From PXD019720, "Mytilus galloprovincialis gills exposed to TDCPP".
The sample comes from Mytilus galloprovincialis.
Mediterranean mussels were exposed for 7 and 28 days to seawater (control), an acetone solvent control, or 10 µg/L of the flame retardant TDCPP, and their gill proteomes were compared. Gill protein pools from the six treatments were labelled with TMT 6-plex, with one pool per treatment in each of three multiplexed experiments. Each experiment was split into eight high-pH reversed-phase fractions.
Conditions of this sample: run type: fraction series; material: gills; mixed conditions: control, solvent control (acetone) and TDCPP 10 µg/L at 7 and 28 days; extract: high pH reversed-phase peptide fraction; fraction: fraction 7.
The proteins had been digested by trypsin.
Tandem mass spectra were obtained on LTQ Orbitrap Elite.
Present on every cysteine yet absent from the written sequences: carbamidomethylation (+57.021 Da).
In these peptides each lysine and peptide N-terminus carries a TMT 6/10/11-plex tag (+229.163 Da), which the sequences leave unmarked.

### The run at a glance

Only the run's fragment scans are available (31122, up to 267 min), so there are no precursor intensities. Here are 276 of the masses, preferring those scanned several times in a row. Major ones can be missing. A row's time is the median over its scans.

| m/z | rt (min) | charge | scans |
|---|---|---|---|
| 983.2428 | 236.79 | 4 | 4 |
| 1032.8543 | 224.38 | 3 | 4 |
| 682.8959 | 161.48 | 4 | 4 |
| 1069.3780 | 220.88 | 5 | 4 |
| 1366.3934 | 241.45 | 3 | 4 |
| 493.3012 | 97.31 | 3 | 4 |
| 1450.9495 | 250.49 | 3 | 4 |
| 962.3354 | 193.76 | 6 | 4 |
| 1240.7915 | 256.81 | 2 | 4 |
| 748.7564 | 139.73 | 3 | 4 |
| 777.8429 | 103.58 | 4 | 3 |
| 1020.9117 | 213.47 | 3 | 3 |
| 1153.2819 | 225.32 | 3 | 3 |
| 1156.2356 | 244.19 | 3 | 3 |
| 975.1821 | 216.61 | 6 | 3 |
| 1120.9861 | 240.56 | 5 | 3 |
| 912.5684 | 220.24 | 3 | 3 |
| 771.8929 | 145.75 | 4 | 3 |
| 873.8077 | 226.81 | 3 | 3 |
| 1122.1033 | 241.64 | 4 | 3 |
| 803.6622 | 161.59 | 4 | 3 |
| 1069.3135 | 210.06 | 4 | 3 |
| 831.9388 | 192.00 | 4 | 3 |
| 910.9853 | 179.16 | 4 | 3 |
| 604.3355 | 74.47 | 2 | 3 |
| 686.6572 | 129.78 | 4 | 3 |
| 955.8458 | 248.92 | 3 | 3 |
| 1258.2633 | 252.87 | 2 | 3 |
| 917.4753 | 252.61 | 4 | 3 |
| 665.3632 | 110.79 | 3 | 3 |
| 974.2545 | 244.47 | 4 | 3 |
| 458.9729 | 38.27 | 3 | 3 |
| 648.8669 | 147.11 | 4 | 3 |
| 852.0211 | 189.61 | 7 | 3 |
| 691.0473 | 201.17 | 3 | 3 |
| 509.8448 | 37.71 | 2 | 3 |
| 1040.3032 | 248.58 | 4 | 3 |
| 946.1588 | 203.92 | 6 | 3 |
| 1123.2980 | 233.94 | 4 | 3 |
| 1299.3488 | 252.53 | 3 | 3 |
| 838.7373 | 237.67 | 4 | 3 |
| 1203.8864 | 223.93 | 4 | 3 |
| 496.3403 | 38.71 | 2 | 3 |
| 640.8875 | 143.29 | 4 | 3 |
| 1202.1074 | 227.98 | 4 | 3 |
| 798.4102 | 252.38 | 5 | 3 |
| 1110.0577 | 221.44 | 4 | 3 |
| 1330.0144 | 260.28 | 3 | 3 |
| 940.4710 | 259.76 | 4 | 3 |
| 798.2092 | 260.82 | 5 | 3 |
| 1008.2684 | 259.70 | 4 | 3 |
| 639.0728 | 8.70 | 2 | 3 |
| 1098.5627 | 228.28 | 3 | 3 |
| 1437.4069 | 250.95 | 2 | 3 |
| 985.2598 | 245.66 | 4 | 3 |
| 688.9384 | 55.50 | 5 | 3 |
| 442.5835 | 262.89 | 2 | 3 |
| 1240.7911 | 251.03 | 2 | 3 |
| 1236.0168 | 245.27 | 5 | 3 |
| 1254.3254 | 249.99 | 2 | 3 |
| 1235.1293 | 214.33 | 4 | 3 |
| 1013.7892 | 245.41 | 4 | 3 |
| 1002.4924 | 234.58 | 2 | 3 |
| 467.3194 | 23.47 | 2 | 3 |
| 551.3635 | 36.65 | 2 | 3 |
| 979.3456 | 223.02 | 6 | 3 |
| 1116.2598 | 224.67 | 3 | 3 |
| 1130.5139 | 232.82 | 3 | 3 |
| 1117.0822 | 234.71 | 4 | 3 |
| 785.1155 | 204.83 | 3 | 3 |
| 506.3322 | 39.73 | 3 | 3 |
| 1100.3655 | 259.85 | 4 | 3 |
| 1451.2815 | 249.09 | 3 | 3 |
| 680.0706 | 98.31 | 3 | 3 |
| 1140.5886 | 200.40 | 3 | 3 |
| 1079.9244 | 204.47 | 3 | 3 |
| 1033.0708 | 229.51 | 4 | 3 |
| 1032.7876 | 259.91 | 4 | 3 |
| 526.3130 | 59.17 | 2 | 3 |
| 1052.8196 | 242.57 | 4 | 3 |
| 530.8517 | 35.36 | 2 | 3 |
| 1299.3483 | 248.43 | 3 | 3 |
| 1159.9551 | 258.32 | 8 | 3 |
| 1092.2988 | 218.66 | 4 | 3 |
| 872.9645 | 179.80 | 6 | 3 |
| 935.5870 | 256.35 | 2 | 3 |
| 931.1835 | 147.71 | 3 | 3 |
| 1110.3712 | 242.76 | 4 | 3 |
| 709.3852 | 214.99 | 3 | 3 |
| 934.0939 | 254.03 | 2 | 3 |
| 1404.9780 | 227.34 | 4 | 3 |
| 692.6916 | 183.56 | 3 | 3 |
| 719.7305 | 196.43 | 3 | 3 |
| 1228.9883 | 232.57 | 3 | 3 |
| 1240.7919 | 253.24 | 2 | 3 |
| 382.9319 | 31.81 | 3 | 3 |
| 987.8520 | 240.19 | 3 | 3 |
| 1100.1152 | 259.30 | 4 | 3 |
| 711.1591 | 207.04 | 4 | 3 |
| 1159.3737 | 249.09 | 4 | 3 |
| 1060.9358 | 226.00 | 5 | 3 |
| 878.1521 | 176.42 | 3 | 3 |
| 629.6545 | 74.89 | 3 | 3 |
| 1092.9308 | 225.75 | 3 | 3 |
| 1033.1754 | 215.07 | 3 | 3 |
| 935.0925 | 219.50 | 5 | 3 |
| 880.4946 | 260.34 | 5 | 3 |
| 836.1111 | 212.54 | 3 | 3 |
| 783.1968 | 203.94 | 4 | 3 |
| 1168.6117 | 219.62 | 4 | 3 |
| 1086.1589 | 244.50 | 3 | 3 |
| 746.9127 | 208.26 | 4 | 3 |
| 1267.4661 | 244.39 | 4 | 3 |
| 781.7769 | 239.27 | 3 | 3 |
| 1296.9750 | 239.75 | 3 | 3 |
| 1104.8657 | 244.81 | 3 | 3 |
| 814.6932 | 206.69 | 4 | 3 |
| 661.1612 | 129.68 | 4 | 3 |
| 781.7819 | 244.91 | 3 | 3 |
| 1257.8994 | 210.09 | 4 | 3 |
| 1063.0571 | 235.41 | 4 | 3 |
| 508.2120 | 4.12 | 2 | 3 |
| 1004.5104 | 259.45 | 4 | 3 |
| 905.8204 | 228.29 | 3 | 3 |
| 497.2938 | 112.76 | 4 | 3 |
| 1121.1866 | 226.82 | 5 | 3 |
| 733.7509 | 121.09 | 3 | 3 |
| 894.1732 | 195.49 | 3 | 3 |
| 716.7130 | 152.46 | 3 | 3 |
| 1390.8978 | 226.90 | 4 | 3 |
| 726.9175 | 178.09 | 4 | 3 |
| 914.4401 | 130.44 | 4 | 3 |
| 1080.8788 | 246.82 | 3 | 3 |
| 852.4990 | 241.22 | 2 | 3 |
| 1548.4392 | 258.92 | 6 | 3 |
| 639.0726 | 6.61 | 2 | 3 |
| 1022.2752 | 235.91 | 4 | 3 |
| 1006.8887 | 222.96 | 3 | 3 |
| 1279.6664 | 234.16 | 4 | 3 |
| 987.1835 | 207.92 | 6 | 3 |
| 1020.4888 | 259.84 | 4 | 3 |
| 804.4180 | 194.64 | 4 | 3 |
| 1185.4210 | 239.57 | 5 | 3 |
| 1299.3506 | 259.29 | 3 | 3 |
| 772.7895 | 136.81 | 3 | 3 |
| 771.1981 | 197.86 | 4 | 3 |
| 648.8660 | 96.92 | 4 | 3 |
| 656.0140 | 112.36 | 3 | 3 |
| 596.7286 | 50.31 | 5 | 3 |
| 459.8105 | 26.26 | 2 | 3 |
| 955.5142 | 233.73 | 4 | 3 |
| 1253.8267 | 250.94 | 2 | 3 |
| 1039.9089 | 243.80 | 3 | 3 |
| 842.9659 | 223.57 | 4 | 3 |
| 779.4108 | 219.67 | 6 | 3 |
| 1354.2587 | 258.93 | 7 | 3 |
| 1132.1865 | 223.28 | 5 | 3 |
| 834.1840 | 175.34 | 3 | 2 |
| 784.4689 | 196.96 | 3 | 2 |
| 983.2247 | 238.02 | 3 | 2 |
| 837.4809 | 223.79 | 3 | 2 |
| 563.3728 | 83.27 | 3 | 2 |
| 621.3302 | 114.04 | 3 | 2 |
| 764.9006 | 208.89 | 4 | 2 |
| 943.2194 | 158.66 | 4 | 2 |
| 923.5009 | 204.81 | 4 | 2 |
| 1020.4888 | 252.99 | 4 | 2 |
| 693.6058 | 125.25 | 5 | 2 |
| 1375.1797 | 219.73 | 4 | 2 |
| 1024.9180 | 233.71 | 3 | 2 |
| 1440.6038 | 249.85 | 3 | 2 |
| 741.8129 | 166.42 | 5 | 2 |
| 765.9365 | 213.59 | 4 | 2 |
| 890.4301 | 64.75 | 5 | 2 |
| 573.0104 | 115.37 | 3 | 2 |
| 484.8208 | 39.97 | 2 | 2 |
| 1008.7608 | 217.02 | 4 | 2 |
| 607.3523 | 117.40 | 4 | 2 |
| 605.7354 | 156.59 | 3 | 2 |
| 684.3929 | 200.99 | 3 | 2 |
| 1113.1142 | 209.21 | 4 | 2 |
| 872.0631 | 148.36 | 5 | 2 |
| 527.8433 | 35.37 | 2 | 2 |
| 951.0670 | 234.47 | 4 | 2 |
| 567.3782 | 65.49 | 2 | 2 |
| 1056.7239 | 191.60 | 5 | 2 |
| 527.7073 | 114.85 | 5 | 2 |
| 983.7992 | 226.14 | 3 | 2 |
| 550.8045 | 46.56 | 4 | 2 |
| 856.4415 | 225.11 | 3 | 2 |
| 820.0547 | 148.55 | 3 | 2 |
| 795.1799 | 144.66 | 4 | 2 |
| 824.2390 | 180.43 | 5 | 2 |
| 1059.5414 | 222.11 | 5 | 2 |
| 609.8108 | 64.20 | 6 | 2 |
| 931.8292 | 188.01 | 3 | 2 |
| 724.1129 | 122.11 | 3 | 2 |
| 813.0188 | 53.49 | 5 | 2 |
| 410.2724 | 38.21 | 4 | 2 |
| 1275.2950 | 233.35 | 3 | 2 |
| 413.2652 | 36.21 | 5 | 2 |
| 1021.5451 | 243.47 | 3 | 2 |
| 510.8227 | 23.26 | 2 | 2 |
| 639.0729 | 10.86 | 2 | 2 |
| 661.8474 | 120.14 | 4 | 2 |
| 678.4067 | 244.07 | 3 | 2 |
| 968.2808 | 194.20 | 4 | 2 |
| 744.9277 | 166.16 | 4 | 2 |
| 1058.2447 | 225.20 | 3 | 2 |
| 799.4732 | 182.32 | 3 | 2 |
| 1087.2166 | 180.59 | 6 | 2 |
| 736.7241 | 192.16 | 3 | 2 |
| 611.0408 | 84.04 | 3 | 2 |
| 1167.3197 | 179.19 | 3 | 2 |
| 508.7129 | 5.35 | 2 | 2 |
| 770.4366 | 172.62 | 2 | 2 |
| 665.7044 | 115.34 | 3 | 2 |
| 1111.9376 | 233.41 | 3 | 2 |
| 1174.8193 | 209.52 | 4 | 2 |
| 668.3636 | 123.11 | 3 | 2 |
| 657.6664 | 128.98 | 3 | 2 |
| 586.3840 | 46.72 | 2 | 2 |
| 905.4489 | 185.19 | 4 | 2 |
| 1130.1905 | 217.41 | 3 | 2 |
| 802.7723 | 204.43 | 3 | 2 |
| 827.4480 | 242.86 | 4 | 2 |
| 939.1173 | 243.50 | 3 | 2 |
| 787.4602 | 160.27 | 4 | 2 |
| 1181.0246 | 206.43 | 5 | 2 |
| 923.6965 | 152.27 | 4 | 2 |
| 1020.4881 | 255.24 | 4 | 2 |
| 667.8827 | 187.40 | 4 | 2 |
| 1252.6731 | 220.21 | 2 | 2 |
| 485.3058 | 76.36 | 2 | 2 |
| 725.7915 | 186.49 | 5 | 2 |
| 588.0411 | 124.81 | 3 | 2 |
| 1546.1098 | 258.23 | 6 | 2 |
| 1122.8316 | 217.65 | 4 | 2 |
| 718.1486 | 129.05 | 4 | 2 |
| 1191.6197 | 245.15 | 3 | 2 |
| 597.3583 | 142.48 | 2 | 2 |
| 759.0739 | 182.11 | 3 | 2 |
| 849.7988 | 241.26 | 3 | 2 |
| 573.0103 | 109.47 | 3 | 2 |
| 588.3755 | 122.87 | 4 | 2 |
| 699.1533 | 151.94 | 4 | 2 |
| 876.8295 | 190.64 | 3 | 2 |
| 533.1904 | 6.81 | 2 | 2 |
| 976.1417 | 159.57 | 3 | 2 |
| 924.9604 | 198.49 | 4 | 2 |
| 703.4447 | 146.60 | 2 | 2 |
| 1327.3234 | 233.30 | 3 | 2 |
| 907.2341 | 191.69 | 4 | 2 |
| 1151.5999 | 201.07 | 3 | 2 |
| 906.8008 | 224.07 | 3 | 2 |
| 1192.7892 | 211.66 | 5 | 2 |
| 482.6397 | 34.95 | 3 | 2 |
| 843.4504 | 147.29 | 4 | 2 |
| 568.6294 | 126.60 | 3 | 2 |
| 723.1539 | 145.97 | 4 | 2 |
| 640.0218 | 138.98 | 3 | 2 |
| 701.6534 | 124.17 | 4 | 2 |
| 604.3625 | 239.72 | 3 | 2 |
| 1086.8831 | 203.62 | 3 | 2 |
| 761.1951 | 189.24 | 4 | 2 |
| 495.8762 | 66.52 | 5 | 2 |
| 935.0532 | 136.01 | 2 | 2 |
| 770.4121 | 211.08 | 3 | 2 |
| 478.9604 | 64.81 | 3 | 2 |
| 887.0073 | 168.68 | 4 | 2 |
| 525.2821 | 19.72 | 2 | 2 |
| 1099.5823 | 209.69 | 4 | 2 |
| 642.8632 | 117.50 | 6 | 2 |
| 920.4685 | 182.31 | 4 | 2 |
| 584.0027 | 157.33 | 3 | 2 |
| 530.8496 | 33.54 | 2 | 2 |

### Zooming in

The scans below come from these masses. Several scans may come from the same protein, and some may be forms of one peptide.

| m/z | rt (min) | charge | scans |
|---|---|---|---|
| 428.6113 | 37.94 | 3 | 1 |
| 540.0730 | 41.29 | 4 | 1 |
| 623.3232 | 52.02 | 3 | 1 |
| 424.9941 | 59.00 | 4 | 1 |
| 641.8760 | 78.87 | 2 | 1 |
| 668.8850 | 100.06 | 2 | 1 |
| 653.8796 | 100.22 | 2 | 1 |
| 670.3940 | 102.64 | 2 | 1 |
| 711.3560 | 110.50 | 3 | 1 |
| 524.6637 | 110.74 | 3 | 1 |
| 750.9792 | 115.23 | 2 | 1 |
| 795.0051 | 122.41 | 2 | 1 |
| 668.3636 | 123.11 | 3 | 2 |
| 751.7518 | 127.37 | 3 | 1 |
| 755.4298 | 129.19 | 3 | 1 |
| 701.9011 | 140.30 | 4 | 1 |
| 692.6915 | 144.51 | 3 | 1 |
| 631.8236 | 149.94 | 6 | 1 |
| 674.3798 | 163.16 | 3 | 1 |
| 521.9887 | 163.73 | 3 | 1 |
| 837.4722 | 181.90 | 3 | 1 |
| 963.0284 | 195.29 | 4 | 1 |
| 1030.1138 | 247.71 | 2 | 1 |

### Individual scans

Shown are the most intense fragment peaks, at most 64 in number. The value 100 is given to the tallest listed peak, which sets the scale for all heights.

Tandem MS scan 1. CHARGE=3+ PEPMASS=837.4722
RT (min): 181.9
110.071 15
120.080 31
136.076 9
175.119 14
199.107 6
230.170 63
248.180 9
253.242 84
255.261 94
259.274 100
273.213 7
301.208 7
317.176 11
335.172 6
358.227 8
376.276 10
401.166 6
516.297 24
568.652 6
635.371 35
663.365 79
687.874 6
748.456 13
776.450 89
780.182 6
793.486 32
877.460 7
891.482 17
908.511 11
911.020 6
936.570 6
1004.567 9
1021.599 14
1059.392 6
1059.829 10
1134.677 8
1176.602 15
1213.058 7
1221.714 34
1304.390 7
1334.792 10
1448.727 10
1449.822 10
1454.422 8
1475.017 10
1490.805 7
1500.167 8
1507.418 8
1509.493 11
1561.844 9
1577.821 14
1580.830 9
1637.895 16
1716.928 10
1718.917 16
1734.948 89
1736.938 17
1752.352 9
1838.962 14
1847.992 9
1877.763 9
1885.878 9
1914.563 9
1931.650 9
Proposed sequence: AGTGFLPTSDLSLIDNFKR
Probability correct: 0.99
Protein: Small ribosomal subunit protein mS29 (MGAL_10B026327, A0A8B6FYB5)
Matched peaks: b(6) = 776.45 | y(13) = 1734.95 | b(5) = 663.37 | cleaved tag = 230.17 | a(5) = 635.37 | y(8) = 1221.71 | y(4) = 793.49 | imm(F) = 120.08 | b(4) = 516.30 | y(5)-NH3 = 891.48 | y(12) = 1637.90 | b(10) = 1176.60 | y(6) = 1021.60 | y(1) = 175.12 | a(6) = 748.46 | y(5) = 908.51 | y(10) = 1449.82 | y(9) = 1334.79 | y(13)-H2O = 1716.93 | y(6)-NH3 = 1004.57 | y(7) = 1134.68 | b(2) = 358.23 | a(1) = 273.21 | b(1) = 301.21 | int(PT) = 199.11 | int(PTSD) = 401.17

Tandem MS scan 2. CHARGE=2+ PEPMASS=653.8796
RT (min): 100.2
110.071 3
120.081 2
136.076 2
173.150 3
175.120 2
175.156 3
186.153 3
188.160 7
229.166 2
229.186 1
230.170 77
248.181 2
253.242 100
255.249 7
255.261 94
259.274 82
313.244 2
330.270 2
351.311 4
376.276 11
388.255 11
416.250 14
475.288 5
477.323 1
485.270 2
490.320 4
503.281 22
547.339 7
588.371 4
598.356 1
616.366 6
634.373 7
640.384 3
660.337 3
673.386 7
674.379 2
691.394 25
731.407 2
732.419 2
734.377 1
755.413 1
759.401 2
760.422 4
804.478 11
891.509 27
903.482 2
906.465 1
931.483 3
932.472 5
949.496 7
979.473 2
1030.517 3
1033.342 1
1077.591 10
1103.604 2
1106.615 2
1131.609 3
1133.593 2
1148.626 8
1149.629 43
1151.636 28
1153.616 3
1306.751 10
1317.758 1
Proposed sequence: WSIGSGNK
Probability correct: 0.99
Protein: Uncharacterized protein (MGAL_10B012054, A0A8B6F1R7)
Matched peaks: cleaved tag = 230.17 | y(7) = 891.51 | y(5) = 691.39 | b(2) = 503.28 | b(1) = 416.25 | y(1) = 376.28 | y(6) = 804.48 | a(1) = 388.26 | parent = 1306.75 | y(4) = 634.37 | y(3) = 547.34 | b(4) = 673.39 | b(3) = 616.37 | a(2) = 475.29 | a(3) = 588.37 | y(2) = 490.32 | b(5) = 760.42 | b(7) = 931.48 | a(5) = 732.42 | b(2)-H2O = 485.27 | b(3)-H2O = 598.36

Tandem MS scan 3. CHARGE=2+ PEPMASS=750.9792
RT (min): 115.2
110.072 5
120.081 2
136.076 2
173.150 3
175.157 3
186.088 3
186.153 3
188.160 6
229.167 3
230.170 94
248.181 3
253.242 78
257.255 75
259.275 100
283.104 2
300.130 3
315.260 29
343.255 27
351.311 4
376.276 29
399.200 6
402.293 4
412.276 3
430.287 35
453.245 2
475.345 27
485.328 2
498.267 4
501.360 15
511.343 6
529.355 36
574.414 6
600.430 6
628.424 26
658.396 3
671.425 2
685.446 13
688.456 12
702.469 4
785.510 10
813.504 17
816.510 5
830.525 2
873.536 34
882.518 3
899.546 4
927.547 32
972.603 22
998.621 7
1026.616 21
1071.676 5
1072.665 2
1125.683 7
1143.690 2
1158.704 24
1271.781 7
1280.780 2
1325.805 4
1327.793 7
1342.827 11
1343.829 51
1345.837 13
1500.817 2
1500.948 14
Proposed sequence: ISVVGQNVVK
Probability correct: 0.99
Protein: Talin (MGAL_10B081162, A0A8B6F0P5)
Matched peaks: cleaved tag = 230.17 | b(3) = 529.36 | b(2) = 430.29 | y(6) = 873.54 | b(7) = 927.55 | a(1) = 315.26 | y(1) = 376.28 | b(1) = 343.26 | y(2) = 475.35 | b(4) = 628.42 | y(9) = 1158.70 | y(7) = 972.60 | b(8) = 1026.62 | b(6) = 813.50 | a(3) = 501.36 | parent = 1500.95 | b(5) = 685.45 | y(4) = 688.46 | a(6) = 785.51 | a(8) = 998.62 | b(9) = 1125.68 | a(4) = 600.43 | b(3)-H2O = 511.34 | y(3) = 574.41 | int(VGQN) = 399.20 | y(8) = 1071.68 | y(5) = 816.51 | a(7) = 899.55 | a(2) = 402.29 | b(2)-H2O = 412.28 | int(GQN) = 300.13 | int(GQ) = 186.09 | y(4)-NH3 = 671.43

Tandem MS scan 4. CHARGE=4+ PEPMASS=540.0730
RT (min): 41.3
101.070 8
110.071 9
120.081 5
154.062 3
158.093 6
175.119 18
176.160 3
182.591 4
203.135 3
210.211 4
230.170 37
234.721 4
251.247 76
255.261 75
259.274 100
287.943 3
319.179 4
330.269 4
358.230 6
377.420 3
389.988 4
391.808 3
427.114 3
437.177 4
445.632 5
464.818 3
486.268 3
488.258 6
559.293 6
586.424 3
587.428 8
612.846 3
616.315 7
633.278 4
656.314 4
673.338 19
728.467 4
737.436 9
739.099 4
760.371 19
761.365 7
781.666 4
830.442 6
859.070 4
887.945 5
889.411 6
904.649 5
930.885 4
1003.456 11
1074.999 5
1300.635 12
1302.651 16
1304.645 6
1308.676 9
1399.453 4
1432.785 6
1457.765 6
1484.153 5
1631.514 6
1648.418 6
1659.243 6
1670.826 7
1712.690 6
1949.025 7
Proposed sequence: KLPKNESGGAGQQR
Probability correct: 0.99
Protein: small monomeric GTPase (MGAL_10B040381, A0A8B6H9Y1)
Matched peaks: cleaved tag = 230.17 | y(7) = 673.34 | y(8) = 760.37 | y(1) = 175.12 | y(10) = 1003.46 | b(1) = 587.43 | imm(Q) = 101.07 | y(6) = 616.32 | y(4) = 488.26 | y(1)-NH3 = 158.09 | y(5) = 559.29 | y(12) = 1457.77 | y(9) = 889.41 | y(7)-NH3 = 656.31

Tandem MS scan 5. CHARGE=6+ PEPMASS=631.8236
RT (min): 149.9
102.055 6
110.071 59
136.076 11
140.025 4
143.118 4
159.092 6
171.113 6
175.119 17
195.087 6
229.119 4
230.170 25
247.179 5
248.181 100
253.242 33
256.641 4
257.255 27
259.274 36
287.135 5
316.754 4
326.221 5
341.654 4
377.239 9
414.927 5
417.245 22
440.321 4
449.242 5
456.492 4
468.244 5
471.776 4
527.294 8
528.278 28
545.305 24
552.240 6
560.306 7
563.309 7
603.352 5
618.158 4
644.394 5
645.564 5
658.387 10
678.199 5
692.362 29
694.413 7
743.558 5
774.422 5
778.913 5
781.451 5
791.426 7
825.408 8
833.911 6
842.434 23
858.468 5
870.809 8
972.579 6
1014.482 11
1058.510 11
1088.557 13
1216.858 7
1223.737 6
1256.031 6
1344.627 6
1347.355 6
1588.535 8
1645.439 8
Proposed sequence: no confident match

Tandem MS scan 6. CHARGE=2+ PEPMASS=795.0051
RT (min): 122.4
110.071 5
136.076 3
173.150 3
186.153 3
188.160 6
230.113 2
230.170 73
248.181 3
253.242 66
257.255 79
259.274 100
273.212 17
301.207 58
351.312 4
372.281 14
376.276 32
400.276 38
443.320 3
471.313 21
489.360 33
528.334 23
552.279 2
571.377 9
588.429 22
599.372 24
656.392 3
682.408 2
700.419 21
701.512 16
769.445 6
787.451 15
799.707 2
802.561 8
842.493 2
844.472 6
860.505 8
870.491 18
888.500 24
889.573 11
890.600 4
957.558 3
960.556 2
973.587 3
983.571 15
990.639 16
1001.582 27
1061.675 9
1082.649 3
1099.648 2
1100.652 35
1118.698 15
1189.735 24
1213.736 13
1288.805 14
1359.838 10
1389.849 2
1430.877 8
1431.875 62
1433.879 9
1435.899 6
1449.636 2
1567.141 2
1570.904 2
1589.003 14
Proposed sequence: AVAGATSTLVLK
Probability correct: 0.99
Protein: Talin (MGAL_10B081162, A0A8B6F0P5)
Matched peaks: cleaved tag = 230.17 | b(1) = 301.21 | b(2) = 400.28 | b(10) = 1100.65 | y(2) = 489.36 | y(1) = 376.28 | b(9) = 1001.58 | y(10) = 1189.74 | b(5) = 599.37 | b(8) = 888.50 | b(4) = 528.33 | y(3) = 588.43 | b(3) = 471.31 | b(6) = 700.42 | b(8)-H2O = 870.49 | a(1) = 273.21 | y(4) = 701.51 | y(7) = 990.64 | b(7) = 787.45 | b(9)-H2O = 983.57 | y(9) = 1118.70 | a(2) = 372.28 | parent = 1589.00 | y(11) = 1288.81 | b(11) = 1213.74 | a(5) = 571.38 | y(8) = 1061.68 | a(8) = 860.51 | y(5) = 802.56 | b(7)-H2O = 769.45 | a(3) = 443.32 | a(9) = 973.59 | b(10)-H2O = 1082.65 | b(6)-H2O = 682.41 | int(GAT) = 230.11

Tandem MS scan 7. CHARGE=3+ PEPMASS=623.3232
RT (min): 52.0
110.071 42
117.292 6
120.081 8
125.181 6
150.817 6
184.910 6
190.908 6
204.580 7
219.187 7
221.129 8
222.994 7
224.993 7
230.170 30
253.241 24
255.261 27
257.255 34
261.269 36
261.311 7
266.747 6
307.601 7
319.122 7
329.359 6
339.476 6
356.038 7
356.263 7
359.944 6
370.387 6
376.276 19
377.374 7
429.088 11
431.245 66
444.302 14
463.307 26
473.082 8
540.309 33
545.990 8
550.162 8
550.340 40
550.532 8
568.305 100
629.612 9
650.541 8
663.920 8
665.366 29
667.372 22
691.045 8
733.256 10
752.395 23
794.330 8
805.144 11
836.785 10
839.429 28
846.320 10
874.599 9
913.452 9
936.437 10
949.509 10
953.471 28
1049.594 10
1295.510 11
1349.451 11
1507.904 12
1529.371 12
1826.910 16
Proposed sequence: SNHVTFNSSDSSK
Probability correct: 0.99
Protein: Protein scribble (MGAL_10B085492, A0A8B6F0T3)
Matched peaks: b(3) = 568.31 | b(2) = 431.25 | imm(H) = 110.07 | y(3) = 550.34 | a(3) = 540.31 | cleaved tag = 230.17 | y(4) = 665.37 | y(7) = 953.47 | y(6) = 839.43 | y(2) = 463.31 | y(5) = 752.40 | b(4) = 667.37 | y(1) = 376.28 | imm(F) = 120.08

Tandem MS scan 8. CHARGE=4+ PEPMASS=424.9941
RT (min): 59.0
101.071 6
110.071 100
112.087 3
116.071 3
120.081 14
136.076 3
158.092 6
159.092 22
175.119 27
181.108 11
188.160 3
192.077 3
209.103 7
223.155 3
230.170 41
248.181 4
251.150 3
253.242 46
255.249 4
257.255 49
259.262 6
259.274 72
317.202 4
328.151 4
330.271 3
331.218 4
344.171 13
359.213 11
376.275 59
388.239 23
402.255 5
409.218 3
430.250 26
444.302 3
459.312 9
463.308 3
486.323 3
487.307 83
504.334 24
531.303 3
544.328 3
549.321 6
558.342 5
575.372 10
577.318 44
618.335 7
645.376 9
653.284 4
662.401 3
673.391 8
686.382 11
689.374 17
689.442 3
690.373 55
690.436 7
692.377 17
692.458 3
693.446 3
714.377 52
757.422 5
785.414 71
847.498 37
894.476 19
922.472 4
Proposed sequence: EAFHAHLSAQK
Probability correct: 0.99
Protein: BEACH-type PH domain-containing protein (MGAL_10B016791, A0A8B6HF22)
Matched peaks: imm(H) = 110.07 | y(2)-NH3 = 487.31 | b(5) = 785.41 | y(1) = 376.28 | b(4) = 714.38 | b(3) = 577.32 | cleaved tag = 230.17 | b(2) = 430.25 | y(2) = 504.33 | a(6) = 894.48 | imm(F) = 120.08 | a(4) = 686.38 | int(HA-CO) = 181.11 | b(1) = 359.21 | y(3) = 575.37 | y(4)-NH3 = 645.38 | int(HA) = 209.10 | imm(Q) = 101.07 | a(3) = 549.32 | a(5) = 757.42 | a(2) = 402.26 | y(3)-NH3 = 558.34 | b(6) = 922.47 | a(1) = 331.22 | y(2)-H2O = 486.32 | y(4) = 662.40 | int(AHLS) = 409.22 | int(HL-CO) = 223.16 | int(HL) = 251.15

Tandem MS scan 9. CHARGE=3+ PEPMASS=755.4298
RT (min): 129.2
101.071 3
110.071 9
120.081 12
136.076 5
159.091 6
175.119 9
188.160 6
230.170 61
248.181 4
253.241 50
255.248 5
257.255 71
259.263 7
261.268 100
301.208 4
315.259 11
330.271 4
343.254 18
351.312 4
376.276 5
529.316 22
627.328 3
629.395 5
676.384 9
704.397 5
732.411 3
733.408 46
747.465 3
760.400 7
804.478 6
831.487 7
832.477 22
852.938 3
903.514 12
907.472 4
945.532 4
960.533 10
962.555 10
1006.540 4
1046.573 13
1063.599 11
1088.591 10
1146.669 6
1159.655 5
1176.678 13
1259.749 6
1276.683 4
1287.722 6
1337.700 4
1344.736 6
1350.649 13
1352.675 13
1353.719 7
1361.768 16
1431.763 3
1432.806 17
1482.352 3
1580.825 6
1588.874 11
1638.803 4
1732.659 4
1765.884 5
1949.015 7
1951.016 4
Proposed sequence: LADFGVAGQLTNTTNKR
Probability correct: 0.99
Protein: non-specific serine/threonine protein kinase (MGAL_10B038689, A0A8B6E8L2)
Matched peaks: cleaved tag = 230.17 | b(5) = 733.41 | b(6) = 832.48 | b(3) = 529.32 | b(1) = 343.25 | y(11) = 1432.81 | y(10) = 1361.77 | y(8) = 1176.68 | y(7)-NH3 = 1046.57 | imm(F) = 120.08 | b(7) = 903.51 | y(7) = 1063.60 | a(1) = 315.26 | y(6) = 962.56 | b(8) = 960.53 | b(9) = 1088.59 | y(1) = 175.12 | b(4) = 676.38 | y(5)-NH3 = 831.49 | y(9)-NH3 = 1287.72 | a(6) = 804.48 | y(10)-NH3 = 1344.74 | y(8)-NH3 = 1159.66 | y(3)-NH3 = 629.40 | y(6)-NH3 = 945.53 | imm(Q) = 101.07 | y(4) = 747.47

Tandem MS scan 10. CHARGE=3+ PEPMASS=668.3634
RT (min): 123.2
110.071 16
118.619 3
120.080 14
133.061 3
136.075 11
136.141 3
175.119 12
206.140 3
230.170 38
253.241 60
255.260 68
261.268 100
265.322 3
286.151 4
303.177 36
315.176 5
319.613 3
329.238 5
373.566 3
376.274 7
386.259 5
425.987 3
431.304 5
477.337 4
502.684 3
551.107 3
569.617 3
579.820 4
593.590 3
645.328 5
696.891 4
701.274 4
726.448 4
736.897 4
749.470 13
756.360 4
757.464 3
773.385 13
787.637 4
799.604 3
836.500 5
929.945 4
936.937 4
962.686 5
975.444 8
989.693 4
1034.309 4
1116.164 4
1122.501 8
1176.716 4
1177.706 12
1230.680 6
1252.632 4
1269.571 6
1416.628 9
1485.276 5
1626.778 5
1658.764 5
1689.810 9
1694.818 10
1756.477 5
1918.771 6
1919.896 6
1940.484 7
Proposed sequence: KFFFSDQNIDQR
Probability correct: 0.99
Protein: Talin (MGAL_10B081162, A0A8B6F0P5)
Matched peaks: cleaved tag = 230.17 | y(2) = 303.18 | imm(F) = 120.08 | y(6) = 773.39 | y(1) = 175.12 | y(11) = 1416.63 | y(9) = 1122.50 | y(8) = 975.44 | y(10) = 1269.57 | b(6) = 1230.68 | y(5) = 645.33 | y(2)-NH3 = 286.15 | b(8)++ = 736.90 | y(6)-NH3 = 756.36

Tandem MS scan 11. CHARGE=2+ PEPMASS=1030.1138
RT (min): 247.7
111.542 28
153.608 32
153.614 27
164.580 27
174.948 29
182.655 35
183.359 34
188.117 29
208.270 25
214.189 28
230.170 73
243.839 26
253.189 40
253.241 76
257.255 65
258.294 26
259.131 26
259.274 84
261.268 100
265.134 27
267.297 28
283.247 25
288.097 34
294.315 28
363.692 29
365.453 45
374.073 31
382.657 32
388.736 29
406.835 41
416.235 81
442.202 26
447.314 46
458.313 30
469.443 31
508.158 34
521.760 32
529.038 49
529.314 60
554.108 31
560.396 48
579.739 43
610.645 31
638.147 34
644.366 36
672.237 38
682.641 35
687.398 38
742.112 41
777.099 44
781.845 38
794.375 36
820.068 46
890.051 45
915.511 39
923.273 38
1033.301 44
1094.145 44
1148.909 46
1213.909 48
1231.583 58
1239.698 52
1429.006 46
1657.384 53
Proposed sequence: ADIWSLGITAIELAK
Probability correct: 0.90
Protein: non-specific serine/threonine protein kinase (MGAL_10B038689, A0A8B6E8L2)
Matched peaks: b(2) = 416.24 | cleaved tag = 230.17 | b(3) = 529.31 | b(10)-H2O = 1239.70 | y(3) = 560.40 | y(2) = 447.31 | b(6) = 915.51

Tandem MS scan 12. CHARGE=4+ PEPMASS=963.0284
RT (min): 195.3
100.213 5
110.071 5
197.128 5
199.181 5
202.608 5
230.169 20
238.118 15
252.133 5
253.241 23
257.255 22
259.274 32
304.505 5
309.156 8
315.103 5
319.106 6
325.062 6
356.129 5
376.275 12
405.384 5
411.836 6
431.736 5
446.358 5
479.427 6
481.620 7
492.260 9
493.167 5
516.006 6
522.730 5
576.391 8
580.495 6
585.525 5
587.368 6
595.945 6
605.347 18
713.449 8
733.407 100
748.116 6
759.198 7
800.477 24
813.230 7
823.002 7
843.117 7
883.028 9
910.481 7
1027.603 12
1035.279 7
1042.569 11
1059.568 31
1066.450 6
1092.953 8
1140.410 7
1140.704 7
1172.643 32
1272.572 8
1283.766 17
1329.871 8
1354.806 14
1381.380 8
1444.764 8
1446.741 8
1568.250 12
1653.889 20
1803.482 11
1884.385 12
Proposed sequence: DFIQPASALIAASNAANPTIGDQAAALNLSHTVK
Probability correct: 0.90
Protein: Talin (MGAL_10B081162, A0A8B6F0P5)
Matched peaks: b(4) = 733.41 | b(9) = 1172.64 | b(8) = 1059.57 | y(5) = 800.48 | y(14) = 1653.89 | cleaved tag = 230.17 | b(3) = 605.35 | y(7) = 1027.60 | y(1) = 376.28 | b(2) = 492.26 | y(3) = 576.39 | y(4) = 713.45 | y(8) = 1140.70 | imm(H) = 110.07

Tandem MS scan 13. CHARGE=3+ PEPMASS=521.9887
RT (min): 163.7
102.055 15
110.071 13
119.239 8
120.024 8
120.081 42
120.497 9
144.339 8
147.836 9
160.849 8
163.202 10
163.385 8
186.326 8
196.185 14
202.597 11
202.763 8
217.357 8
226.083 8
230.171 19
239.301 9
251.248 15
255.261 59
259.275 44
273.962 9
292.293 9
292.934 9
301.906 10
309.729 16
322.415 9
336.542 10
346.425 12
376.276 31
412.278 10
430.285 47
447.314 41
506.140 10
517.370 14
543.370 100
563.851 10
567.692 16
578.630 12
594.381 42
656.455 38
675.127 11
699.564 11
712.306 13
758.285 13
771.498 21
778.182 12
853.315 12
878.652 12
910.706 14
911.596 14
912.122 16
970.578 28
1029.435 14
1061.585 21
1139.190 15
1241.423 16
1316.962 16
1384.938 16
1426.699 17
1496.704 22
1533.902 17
Proposed sequence: ISIINEAFAK
Probability correct: 0.99
Protein: EF-hand domain-containing protein (MGAL_10B082737, A0A8B6EM03)
Matched peaks: b(3) = 543.37 | b(2) = 430.29 | y(3) = 594.38 | imm(F) = 120.08 | y(2) = 447.31 | b(4) = 656.46 | y(1) = 376.28 | b(7) = 970.58 | cleaved tag = 230.17 | imm(E) = 102.06 | b(2)-H2O = 412.28

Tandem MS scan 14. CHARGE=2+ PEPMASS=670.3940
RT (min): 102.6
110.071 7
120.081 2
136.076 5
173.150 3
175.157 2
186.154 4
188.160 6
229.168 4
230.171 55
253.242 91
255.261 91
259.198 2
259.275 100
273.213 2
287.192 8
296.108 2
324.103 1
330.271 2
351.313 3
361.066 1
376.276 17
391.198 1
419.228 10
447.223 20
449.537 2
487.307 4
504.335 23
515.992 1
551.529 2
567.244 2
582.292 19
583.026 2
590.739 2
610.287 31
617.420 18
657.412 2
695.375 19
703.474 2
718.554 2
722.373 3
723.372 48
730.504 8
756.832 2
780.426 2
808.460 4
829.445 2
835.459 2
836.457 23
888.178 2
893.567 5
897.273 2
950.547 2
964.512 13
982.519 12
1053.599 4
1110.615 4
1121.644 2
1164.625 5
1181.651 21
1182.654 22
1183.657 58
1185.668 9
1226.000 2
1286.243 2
Proposed sequence: GCYLIQK
Probability correct: 0.99
Protein: C-type lectin domain-containing protein (MGAL_10B046233, A0A8B6H2A3)
Matched peaks: cleaved tag = 230.17 | b(4) = 723.37 | b(3) = 610.29 | y(2) = 504.34 | b(5) = 836.46 | b(2) = 447.22 | a(3) = 582.29 | a(4) = 695.38 | y(3) = 617.42 | y(1) = 376.28 | b(6) = 964.51 | a(2) = 419.23 | y(4) = 730.50 | b(1) = 287.19 | imm(Y) = 136.08 | y(5) = 893.57 | y(2)-NH3 = 487.31 | a(5) = 808.46 | y(6) = 1053.60 | a(1) = 259.20

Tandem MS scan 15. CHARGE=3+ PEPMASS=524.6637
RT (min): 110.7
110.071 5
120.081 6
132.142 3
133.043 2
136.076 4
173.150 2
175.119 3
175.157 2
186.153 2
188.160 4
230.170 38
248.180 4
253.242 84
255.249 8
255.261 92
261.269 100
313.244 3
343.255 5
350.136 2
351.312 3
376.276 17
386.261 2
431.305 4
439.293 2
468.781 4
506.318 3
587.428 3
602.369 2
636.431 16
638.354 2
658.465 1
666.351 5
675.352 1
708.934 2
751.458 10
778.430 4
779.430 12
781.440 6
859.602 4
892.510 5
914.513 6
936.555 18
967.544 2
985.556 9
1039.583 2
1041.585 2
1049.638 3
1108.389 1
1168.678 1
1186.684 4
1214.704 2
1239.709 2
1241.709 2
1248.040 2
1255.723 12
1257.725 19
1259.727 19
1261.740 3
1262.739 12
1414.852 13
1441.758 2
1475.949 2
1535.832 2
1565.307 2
Proposed sequence: KAYDLFK
Probability correct: 0.99
Protein: CCDC81 HU domain-containing protein (MGAL_10B040399, A0A8B6F1W6)
Matched peaks: cleaved tag = 230.17 | b(4) = 936.56 | y(1) = 376.28 | y(3) = 636.43 | y(4) = 751.46 | y(6) = 985.56 | y(5) = 914.51 | imm(F) = 120.08 | imm(Y) = 136.08 | b(4)++ = 468.78 | b(1) = 587.43 | b(5) = 1049.64 | y(2)-NH3 = 506.32 | y(6)-H2O = 967.54 | b(2) = 658.47

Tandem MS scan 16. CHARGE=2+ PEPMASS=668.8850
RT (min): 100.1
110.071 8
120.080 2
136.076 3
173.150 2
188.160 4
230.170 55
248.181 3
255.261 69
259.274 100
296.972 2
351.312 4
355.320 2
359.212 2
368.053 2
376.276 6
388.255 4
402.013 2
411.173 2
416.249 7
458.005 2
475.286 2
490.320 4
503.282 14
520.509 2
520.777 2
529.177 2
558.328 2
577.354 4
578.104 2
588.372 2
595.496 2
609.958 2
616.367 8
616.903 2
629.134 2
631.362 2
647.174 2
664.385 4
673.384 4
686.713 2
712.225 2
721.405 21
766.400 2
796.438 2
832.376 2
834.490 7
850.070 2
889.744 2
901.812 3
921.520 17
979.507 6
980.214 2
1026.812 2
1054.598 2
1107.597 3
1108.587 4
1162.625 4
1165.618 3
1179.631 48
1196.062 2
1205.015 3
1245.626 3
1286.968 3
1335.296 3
Proposed sequence: WSIGSSNK
Probability correct: 0.99
Protein: Uncharacterized protein (MGAL_10B012054, A0A8B6F1R7)
Matched peaks: cleaved tag = 230.17 | y(5) = 721.41 | y(7) = 921.52 | b(2) = 503.28 | b(3) = 616.37 | y(6) = 834.49 | b(1) = 416.25 | y(1) = 376.28 | a(1) = 388.26 | b(4) = 673.38 | y(3) = 577.35 | y(4) = 664.39 | y(2) = 490.32 | a(2) = 475.29 | a(3) = 588.37

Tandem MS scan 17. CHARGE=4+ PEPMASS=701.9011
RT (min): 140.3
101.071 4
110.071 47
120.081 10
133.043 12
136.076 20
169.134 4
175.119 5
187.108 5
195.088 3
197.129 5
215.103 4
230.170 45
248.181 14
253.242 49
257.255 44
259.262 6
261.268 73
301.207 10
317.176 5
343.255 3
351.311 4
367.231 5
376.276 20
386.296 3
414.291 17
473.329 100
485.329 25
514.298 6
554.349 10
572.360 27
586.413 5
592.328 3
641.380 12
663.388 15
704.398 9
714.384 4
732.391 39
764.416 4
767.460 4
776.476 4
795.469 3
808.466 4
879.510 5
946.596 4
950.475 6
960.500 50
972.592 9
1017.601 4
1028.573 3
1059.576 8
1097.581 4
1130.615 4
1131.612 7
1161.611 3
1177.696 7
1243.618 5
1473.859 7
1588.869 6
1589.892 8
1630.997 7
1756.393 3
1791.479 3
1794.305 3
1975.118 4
Proposed sequence: AIASCLDVDSVQGLRPIGHIPK
Probability correct: 0.99
Protein: FHA domain-containing protein (MGAL_10B009428, A0A8B6FS94)
Matched peaks: y(2) = 473.33 | b(7) = 960.50 | imm(H) = 110.07 | cleaved tag = 230.17 | b(5) = 732.39 | b(4) = 572.36 | b(3) = 485.33 | y(1) = 376.28 | b(2) = 414.29 | imm(C(cam)) = 133.04 | b(1) = 301.21 | b(4)-H2O = 554.35 | a(5) = 704.40 | b(8) = 1059.58 | y(13) = 1631.00 | int(SV) = 187.11 | y(3) = 586.41 | b(10)-H2O = 1243.62 | int(DV) = 215.10 | b(5)-H2O = 714.38 | imm(Q) = 101.07 | a(2) = 386.30 | int(GH) = 195.09

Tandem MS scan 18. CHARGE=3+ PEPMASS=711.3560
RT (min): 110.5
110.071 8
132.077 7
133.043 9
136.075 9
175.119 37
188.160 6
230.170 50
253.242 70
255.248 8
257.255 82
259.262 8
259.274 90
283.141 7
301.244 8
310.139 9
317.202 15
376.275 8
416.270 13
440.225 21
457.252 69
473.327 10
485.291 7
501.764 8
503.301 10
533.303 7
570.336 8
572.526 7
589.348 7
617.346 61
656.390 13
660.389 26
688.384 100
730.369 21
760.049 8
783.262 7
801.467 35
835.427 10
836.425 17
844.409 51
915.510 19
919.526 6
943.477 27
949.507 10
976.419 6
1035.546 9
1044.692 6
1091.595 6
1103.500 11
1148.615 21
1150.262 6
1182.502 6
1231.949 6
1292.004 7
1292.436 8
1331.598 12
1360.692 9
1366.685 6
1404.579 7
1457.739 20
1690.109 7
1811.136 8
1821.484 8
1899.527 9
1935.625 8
Proposed sequence: SVSNALNNCVNCLPGQR
Probability correct: 0.99
Protein: Talin (MGAL_10B081162, A0A8B6F0P5)
Matched peaks: b(5) = 688.38 | y(4) = 457.25 | b(4) = 617.35 | y(7) = 844.41 | cleaved tag = 230.17 | y(1) = 175.12 | b(6) = 801.47 | y(8) = 943.48 | a(5) = 660.39 | y(6) = 730.37 | y(4)-NH3 = 440.23 | b(7) = 915.51 | b(1) = 317.20 | b(2) = 416.27 | y(11) = 1331.60 | y(9) = 1103.50 | b(3) = 503.30 | imm(C(cam)) = 133.04 | y(5) = 570.34 | a(4) = 589.35 | b(3)-H2O = 485.29 | int(PGQ) = 283.14

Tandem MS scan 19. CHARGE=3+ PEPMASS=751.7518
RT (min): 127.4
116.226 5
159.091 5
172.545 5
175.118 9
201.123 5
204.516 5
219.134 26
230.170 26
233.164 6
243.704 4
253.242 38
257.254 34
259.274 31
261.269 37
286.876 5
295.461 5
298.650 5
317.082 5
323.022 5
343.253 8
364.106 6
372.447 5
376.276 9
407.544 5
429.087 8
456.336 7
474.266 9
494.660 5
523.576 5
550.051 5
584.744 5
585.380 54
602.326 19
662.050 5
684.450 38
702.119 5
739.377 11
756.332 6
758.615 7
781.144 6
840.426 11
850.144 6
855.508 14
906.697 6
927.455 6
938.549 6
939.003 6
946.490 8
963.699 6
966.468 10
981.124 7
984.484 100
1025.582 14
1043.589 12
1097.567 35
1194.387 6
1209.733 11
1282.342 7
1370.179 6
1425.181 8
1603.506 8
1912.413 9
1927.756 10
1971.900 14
Proposed sequence: ILEVNGTSLIGSTHQEAVR
Probability correct: 0.99
Protein: Protein scribble (MGAL_10B085492, A0A8B6F0T3)
Matched peaks: y(9) = 984.48 | b(3) = 585.38 | b(4) = 684.45 | y(10) = 1097.57 | cleaved tag = 230.17 | y(5) = 602.33 | b(6) = 855.51 | b(8)-H2O = 1025.58 | b(8) = 1043.59 | y(7) = 840.43 | y(6) = 739.38 | y(9)-H2O = 966.47 | y(4) = 474.27 | y(1) = 175.12 | b(16)-NH3++ = 946.49 | b(1) = 343.25 | b(2) = 456.34 | y(8) = 927.46 | b(7)-H2O = 938.55 | int(SL) = 201.12

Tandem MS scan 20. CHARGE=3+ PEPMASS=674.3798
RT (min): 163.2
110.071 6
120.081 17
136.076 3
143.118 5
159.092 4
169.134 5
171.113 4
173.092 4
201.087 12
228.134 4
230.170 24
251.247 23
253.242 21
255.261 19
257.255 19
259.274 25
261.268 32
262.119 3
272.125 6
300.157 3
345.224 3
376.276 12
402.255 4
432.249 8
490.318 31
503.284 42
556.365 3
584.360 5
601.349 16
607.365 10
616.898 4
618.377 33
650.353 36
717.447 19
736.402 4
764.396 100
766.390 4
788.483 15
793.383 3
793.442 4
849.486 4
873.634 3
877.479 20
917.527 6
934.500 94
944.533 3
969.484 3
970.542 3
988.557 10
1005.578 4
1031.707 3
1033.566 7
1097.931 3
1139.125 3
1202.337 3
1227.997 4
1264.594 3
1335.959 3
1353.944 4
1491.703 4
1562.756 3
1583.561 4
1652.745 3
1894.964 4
Proposed sequence: MAAFNLGVAEAVQNK
Probability correct: 0.99
Protein: CCDC81 HU domain-containing protein (MGAL_10B040399, A0A8B6F1W6)
Matched peaks: b(5) = 764.40 | b(7) = 934.50 | b(3) = 503.28 | b(4) = 650.35 | y(3) = 618.38 | y(2) = 490.32 | cleaved tag = 230.17 | b(6) = 877.48 | y(4) = 717.45 | imm(F) = 120.08 | y(3)-NH3 = 601.35 | y(5) = 788.48 | y(1) = 376.28 | int(AE) = 201.09 | y(7) = 988.56 | b(2) = 432.25 | b(8) = 1033.57 | int(AEA) = 272.13 | y(6) = 917.53 | int(LG-CO) = 143.12 | int(AE-CO) = 173.09 | a(6) = 849.49 | int(NL) = 228.13 | int(LG) = 171.11 | a(8) = 1005.58 | a(5) = 736.40 | int(VAE) = 300.16 | int(FN) = 262.12

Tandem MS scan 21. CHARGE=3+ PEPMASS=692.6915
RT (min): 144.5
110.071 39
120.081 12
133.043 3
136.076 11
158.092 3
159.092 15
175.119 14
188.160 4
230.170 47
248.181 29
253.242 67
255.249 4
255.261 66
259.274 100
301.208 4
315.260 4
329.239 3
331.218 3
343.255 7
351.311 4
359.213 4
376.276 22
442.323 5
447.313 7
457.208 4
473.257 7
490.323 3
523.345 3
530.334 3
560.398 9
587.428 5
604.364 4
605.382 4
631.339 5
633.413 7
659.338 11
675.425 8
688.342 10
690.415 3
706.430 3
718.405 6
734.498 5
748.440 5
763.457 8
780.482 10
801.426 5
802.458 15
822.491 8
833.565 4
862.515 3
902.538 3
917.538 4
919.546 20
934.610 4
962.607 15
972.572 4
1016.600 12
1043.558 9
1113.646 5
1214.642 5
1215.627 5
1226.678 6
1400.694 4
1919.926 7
Proposed sequence: ENWWGSERPNFVLGR
Probability correct: 0.90
Protein: SRCR domain-containing protein (MGAL_10B086127, A0A8B6D821)
Matched peaks: cleaved tag = 230.17 | imm(W) = 159.09 | y(7) = 802.46 | y(1) = 175.12 | imm(F) = 120.08 | b(3) = 659.34 | b(2) = 473.26 | a(3) = 631.34 | b(1) = 359.21 | a(1) = 331.22 | y(1)-NH3 = 158.09
Further peaks fit a co-eluting peptide: AGSENILELHGSLFK, charge 3, m/z 691.73; its peaks: y(1) = 376.28 | y(2) = 523.35 | b(5) = 688.34 | y(5) = 780.48 | b(6) = 801.43 | y(6) = 917.54 | b(8) = 1043.56

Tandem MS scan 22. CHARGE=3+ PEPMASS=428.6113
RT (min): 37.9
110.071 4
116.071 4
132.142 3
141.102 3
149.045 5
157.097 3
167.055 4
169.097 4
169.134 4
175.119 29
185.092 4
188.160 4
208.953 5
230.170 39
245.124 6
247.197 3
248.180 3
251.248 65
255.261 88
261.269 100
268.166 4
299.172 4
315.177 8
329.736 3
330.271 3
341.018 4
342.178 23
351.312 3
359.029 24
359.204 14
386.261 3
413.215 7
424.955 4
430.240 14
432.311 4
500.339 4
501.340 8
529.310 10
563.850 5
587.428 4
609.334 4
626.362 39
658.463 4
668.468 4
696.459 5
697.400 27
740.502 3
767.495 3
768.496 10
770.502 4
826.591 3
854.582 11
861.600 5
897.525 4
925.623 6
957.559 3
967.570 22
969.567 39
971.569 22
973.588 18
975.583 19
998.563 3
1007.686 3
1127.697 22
Proposed sequence: KAPVAPSR
Probability correct: 0.99
Protein: CCDC81 HU domain-containing protein (MGAL_10B040399, A0A8B6F1W6)
Matched peaks: cleaved tag = 230.17 | y(6) = 626.36 | y(1) = 175.12 | y(7) = 697.40 | y(3)-NH3 = 342.18 | y(4) = 430.24 | y(3) = 359.20 | b(4) = 854.58 | y(5) = 529.31 | y(4)-NH3 = 413.22 | b(5) = 925.62 | y(2)-NH3 = 245.12 | int(APV) = 268.17 | b(1) = 587.43 | y(6)-NH3 = 609.33 | b(2) = 658.46 | a(4) = 826.59 | b(2)++ = 329.74

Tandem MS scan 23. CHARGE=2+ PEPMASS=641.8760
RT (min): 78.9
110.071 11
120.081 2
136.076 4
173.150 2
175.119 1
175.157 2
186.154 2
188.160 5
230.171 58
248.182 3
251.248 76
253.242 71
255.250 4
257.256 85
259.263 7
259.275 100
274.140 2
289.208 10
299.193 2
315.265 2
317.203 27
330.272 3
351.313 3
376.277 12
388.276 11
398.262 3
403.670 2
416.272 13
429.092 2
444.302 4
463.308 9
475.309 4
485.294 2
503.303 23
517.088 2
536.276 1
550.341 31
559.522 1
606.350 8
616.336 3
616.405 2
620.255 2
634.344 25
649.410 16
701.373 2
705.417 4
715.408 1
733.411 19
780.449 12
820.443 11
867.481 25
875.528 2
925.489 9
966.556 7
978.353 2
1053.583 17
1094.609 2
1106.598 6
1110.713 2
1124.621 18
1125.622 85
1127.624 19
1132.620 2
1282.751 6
Proposed sequence: SVSMVSSK
Probability correct: 0.99
Protein: Talin (MGAL_10B081162, A0A8B6F0P5)
Matched peaks: cleaved tag = 230.17 | y(3) = 550.34 | b(1) = 317.20 | b(4) = 634.34 | y(6) = 867.48 | b(3) = 503.30 | b(5) = 733.41 | y(4) = 649.41 | b(2) = 416.27 | y(5) = 780.45 | y(1) = 376.28 | a(2) = 388.28 | b(6) = 820.44 | a(1) = 289.21 | y(2) = 463.31 | a(4) = 606.35 | y(7) = 966.56 | parent = 1282.75 | a(5) = 705.42 | a(3) = 475.31 | b(4)-H2O = 616.34 | b(2)-H2O = 398.26 | int(VSS) = 274.14 | b(3)-H2O = 485.29 | b(5)-H2O = 715.41

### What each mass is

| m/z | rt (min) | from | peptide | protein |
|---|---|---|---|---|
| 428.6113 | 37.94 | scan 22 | KAPVAPSR | CCDC81 HU domain-containing protein (A0A8B6F1W6) |
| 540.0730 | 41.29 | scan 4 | KLPKNESGGAGQQR | small monomeric GTPase (A0A8B6H9Y1) |
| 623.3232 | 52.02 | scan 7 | SNHVTFNSSDSSK | Protein scribble (A0A8B6F0T3) |
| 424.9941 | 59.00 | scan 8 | EAFHAHLSAQK | BEACH-type PH domain-containing protein (A0A8B6HF22) |
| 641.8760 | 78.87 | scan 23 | SVSMVSSK | Talin (A0A8B6F0P5) |
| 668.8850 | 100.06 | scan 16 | WSIGSSNK | Uncharacterized protein (A0A8B6F1R7) |
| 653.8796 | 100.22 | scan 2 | WSIGSGNK | Uncharacterized protein (A0A8B6F1R7) |
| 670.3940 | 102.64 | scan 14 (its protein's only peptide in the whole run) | GCYLIQK | C-type lectin domain-containing protein (A0A8B6H2A3) (rests on one peptide) |
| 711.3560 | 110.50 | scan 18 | SVSNALNNCVNCLPGQR | Talin (A0A8B6F0P5) |
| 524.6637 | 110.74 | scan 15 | KAYDLFK | CCDC81 HU domain-containing protein (A0A8B6F1W6) |
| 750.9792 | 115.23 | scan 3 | ISVVGQNVVK | Talin (A0A8B6F0P5) |
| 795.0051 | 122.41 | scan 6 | AVAGATSTLVLK | Talin (A0A8B6F0P5) |
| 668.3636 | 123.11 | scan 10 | KFFFSDQNIDQR | Talin (A0A8B6F0P5) |
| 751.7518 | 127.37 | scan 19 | ILEVNGTSLIGSTHQEAVR | Protein scribble (A0A8B6F0T3) |
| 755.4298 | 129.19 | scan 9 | LADFGVAGQLTNTTNKR | non-specific serine/threonine protein kinase (A0A8B6E8L2) |
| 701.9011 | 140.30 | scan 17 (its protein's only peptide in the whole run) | AIASCLDVDSVQGLRPIGHIPK | FHA domain-containing protein (A0A8B6FS94) (rests on one peptide) |
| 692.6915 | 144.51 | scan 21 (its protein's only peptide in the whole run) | ENWWGSERPNFVLGR | SRCR domain-containing protein (A0A8B6D821) (rests on one peptide) |
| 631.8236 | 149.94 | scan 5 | unknown | - |
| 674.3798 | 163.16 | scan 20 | MAAFNLGVAEAVQNK | CCDC81 HU domain-containing protein (A0A8B6F1W6) |
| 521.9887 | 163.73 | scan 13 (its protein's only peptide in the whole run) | ISIINEAFAK | EF-hand domain-containing protein (A0A8B6EM03) (rests on one peptide) |
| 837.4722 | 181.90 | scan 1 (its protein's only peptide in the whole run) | AGTGFLPTSDLSLIDNFKR | Small ribosomal subunit protein mS29 (A0A8B6FYB5) (rests on one peptide) |
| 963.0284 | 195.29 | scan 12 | DFIQPASALIAASNAANPTIGDQAAALNLSHTVK | Talin (A0A8B6F0P5) |
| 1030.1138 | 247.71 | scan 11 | ADIWSLGITAIELAK | non-specific serine/threonine protein kinase (A0A8B6E8L2) |

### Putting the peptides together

- Scans 2 and 16: 2 peptides of Uncharacterized protein (MGAL_10B012054, A0A8B6F1R7). These scans cover residues 157-164 and 319-326 of its 426 residues.
- Scans 3, 6, 10, 12, 18 and 23: 6 peptides of Talin (MGAL_10B081162, A0A8B6F0P5). These scans cover residues 8-17, 199-210, 688-699, 1005-1038, 1204-1220 and 1320-1327 of its 1510 residues.
- Scans 7 and 19: 2 peptides of Protein scribble (MGAL_10B085492, A0A8B6F0T3). These scans cover residues 921-933 and 1090-1108 of its 1525 residues.
- Scans 9 and 11: 2 peptides of non-specific serine/threonine protein kinase (MGAL_10B038689, A0A8B6E8L2). These scans cover residues 165-181 and 205-219 of its 603 residues.
- Scans 15, 20 and 22: 3 peptides of CCDC81 HU domain-containing protein (MGAL_10B040399, A0A8B6F1W6). These scans cover residues 210-217, 392-406 and 532-538 of its 659 residues.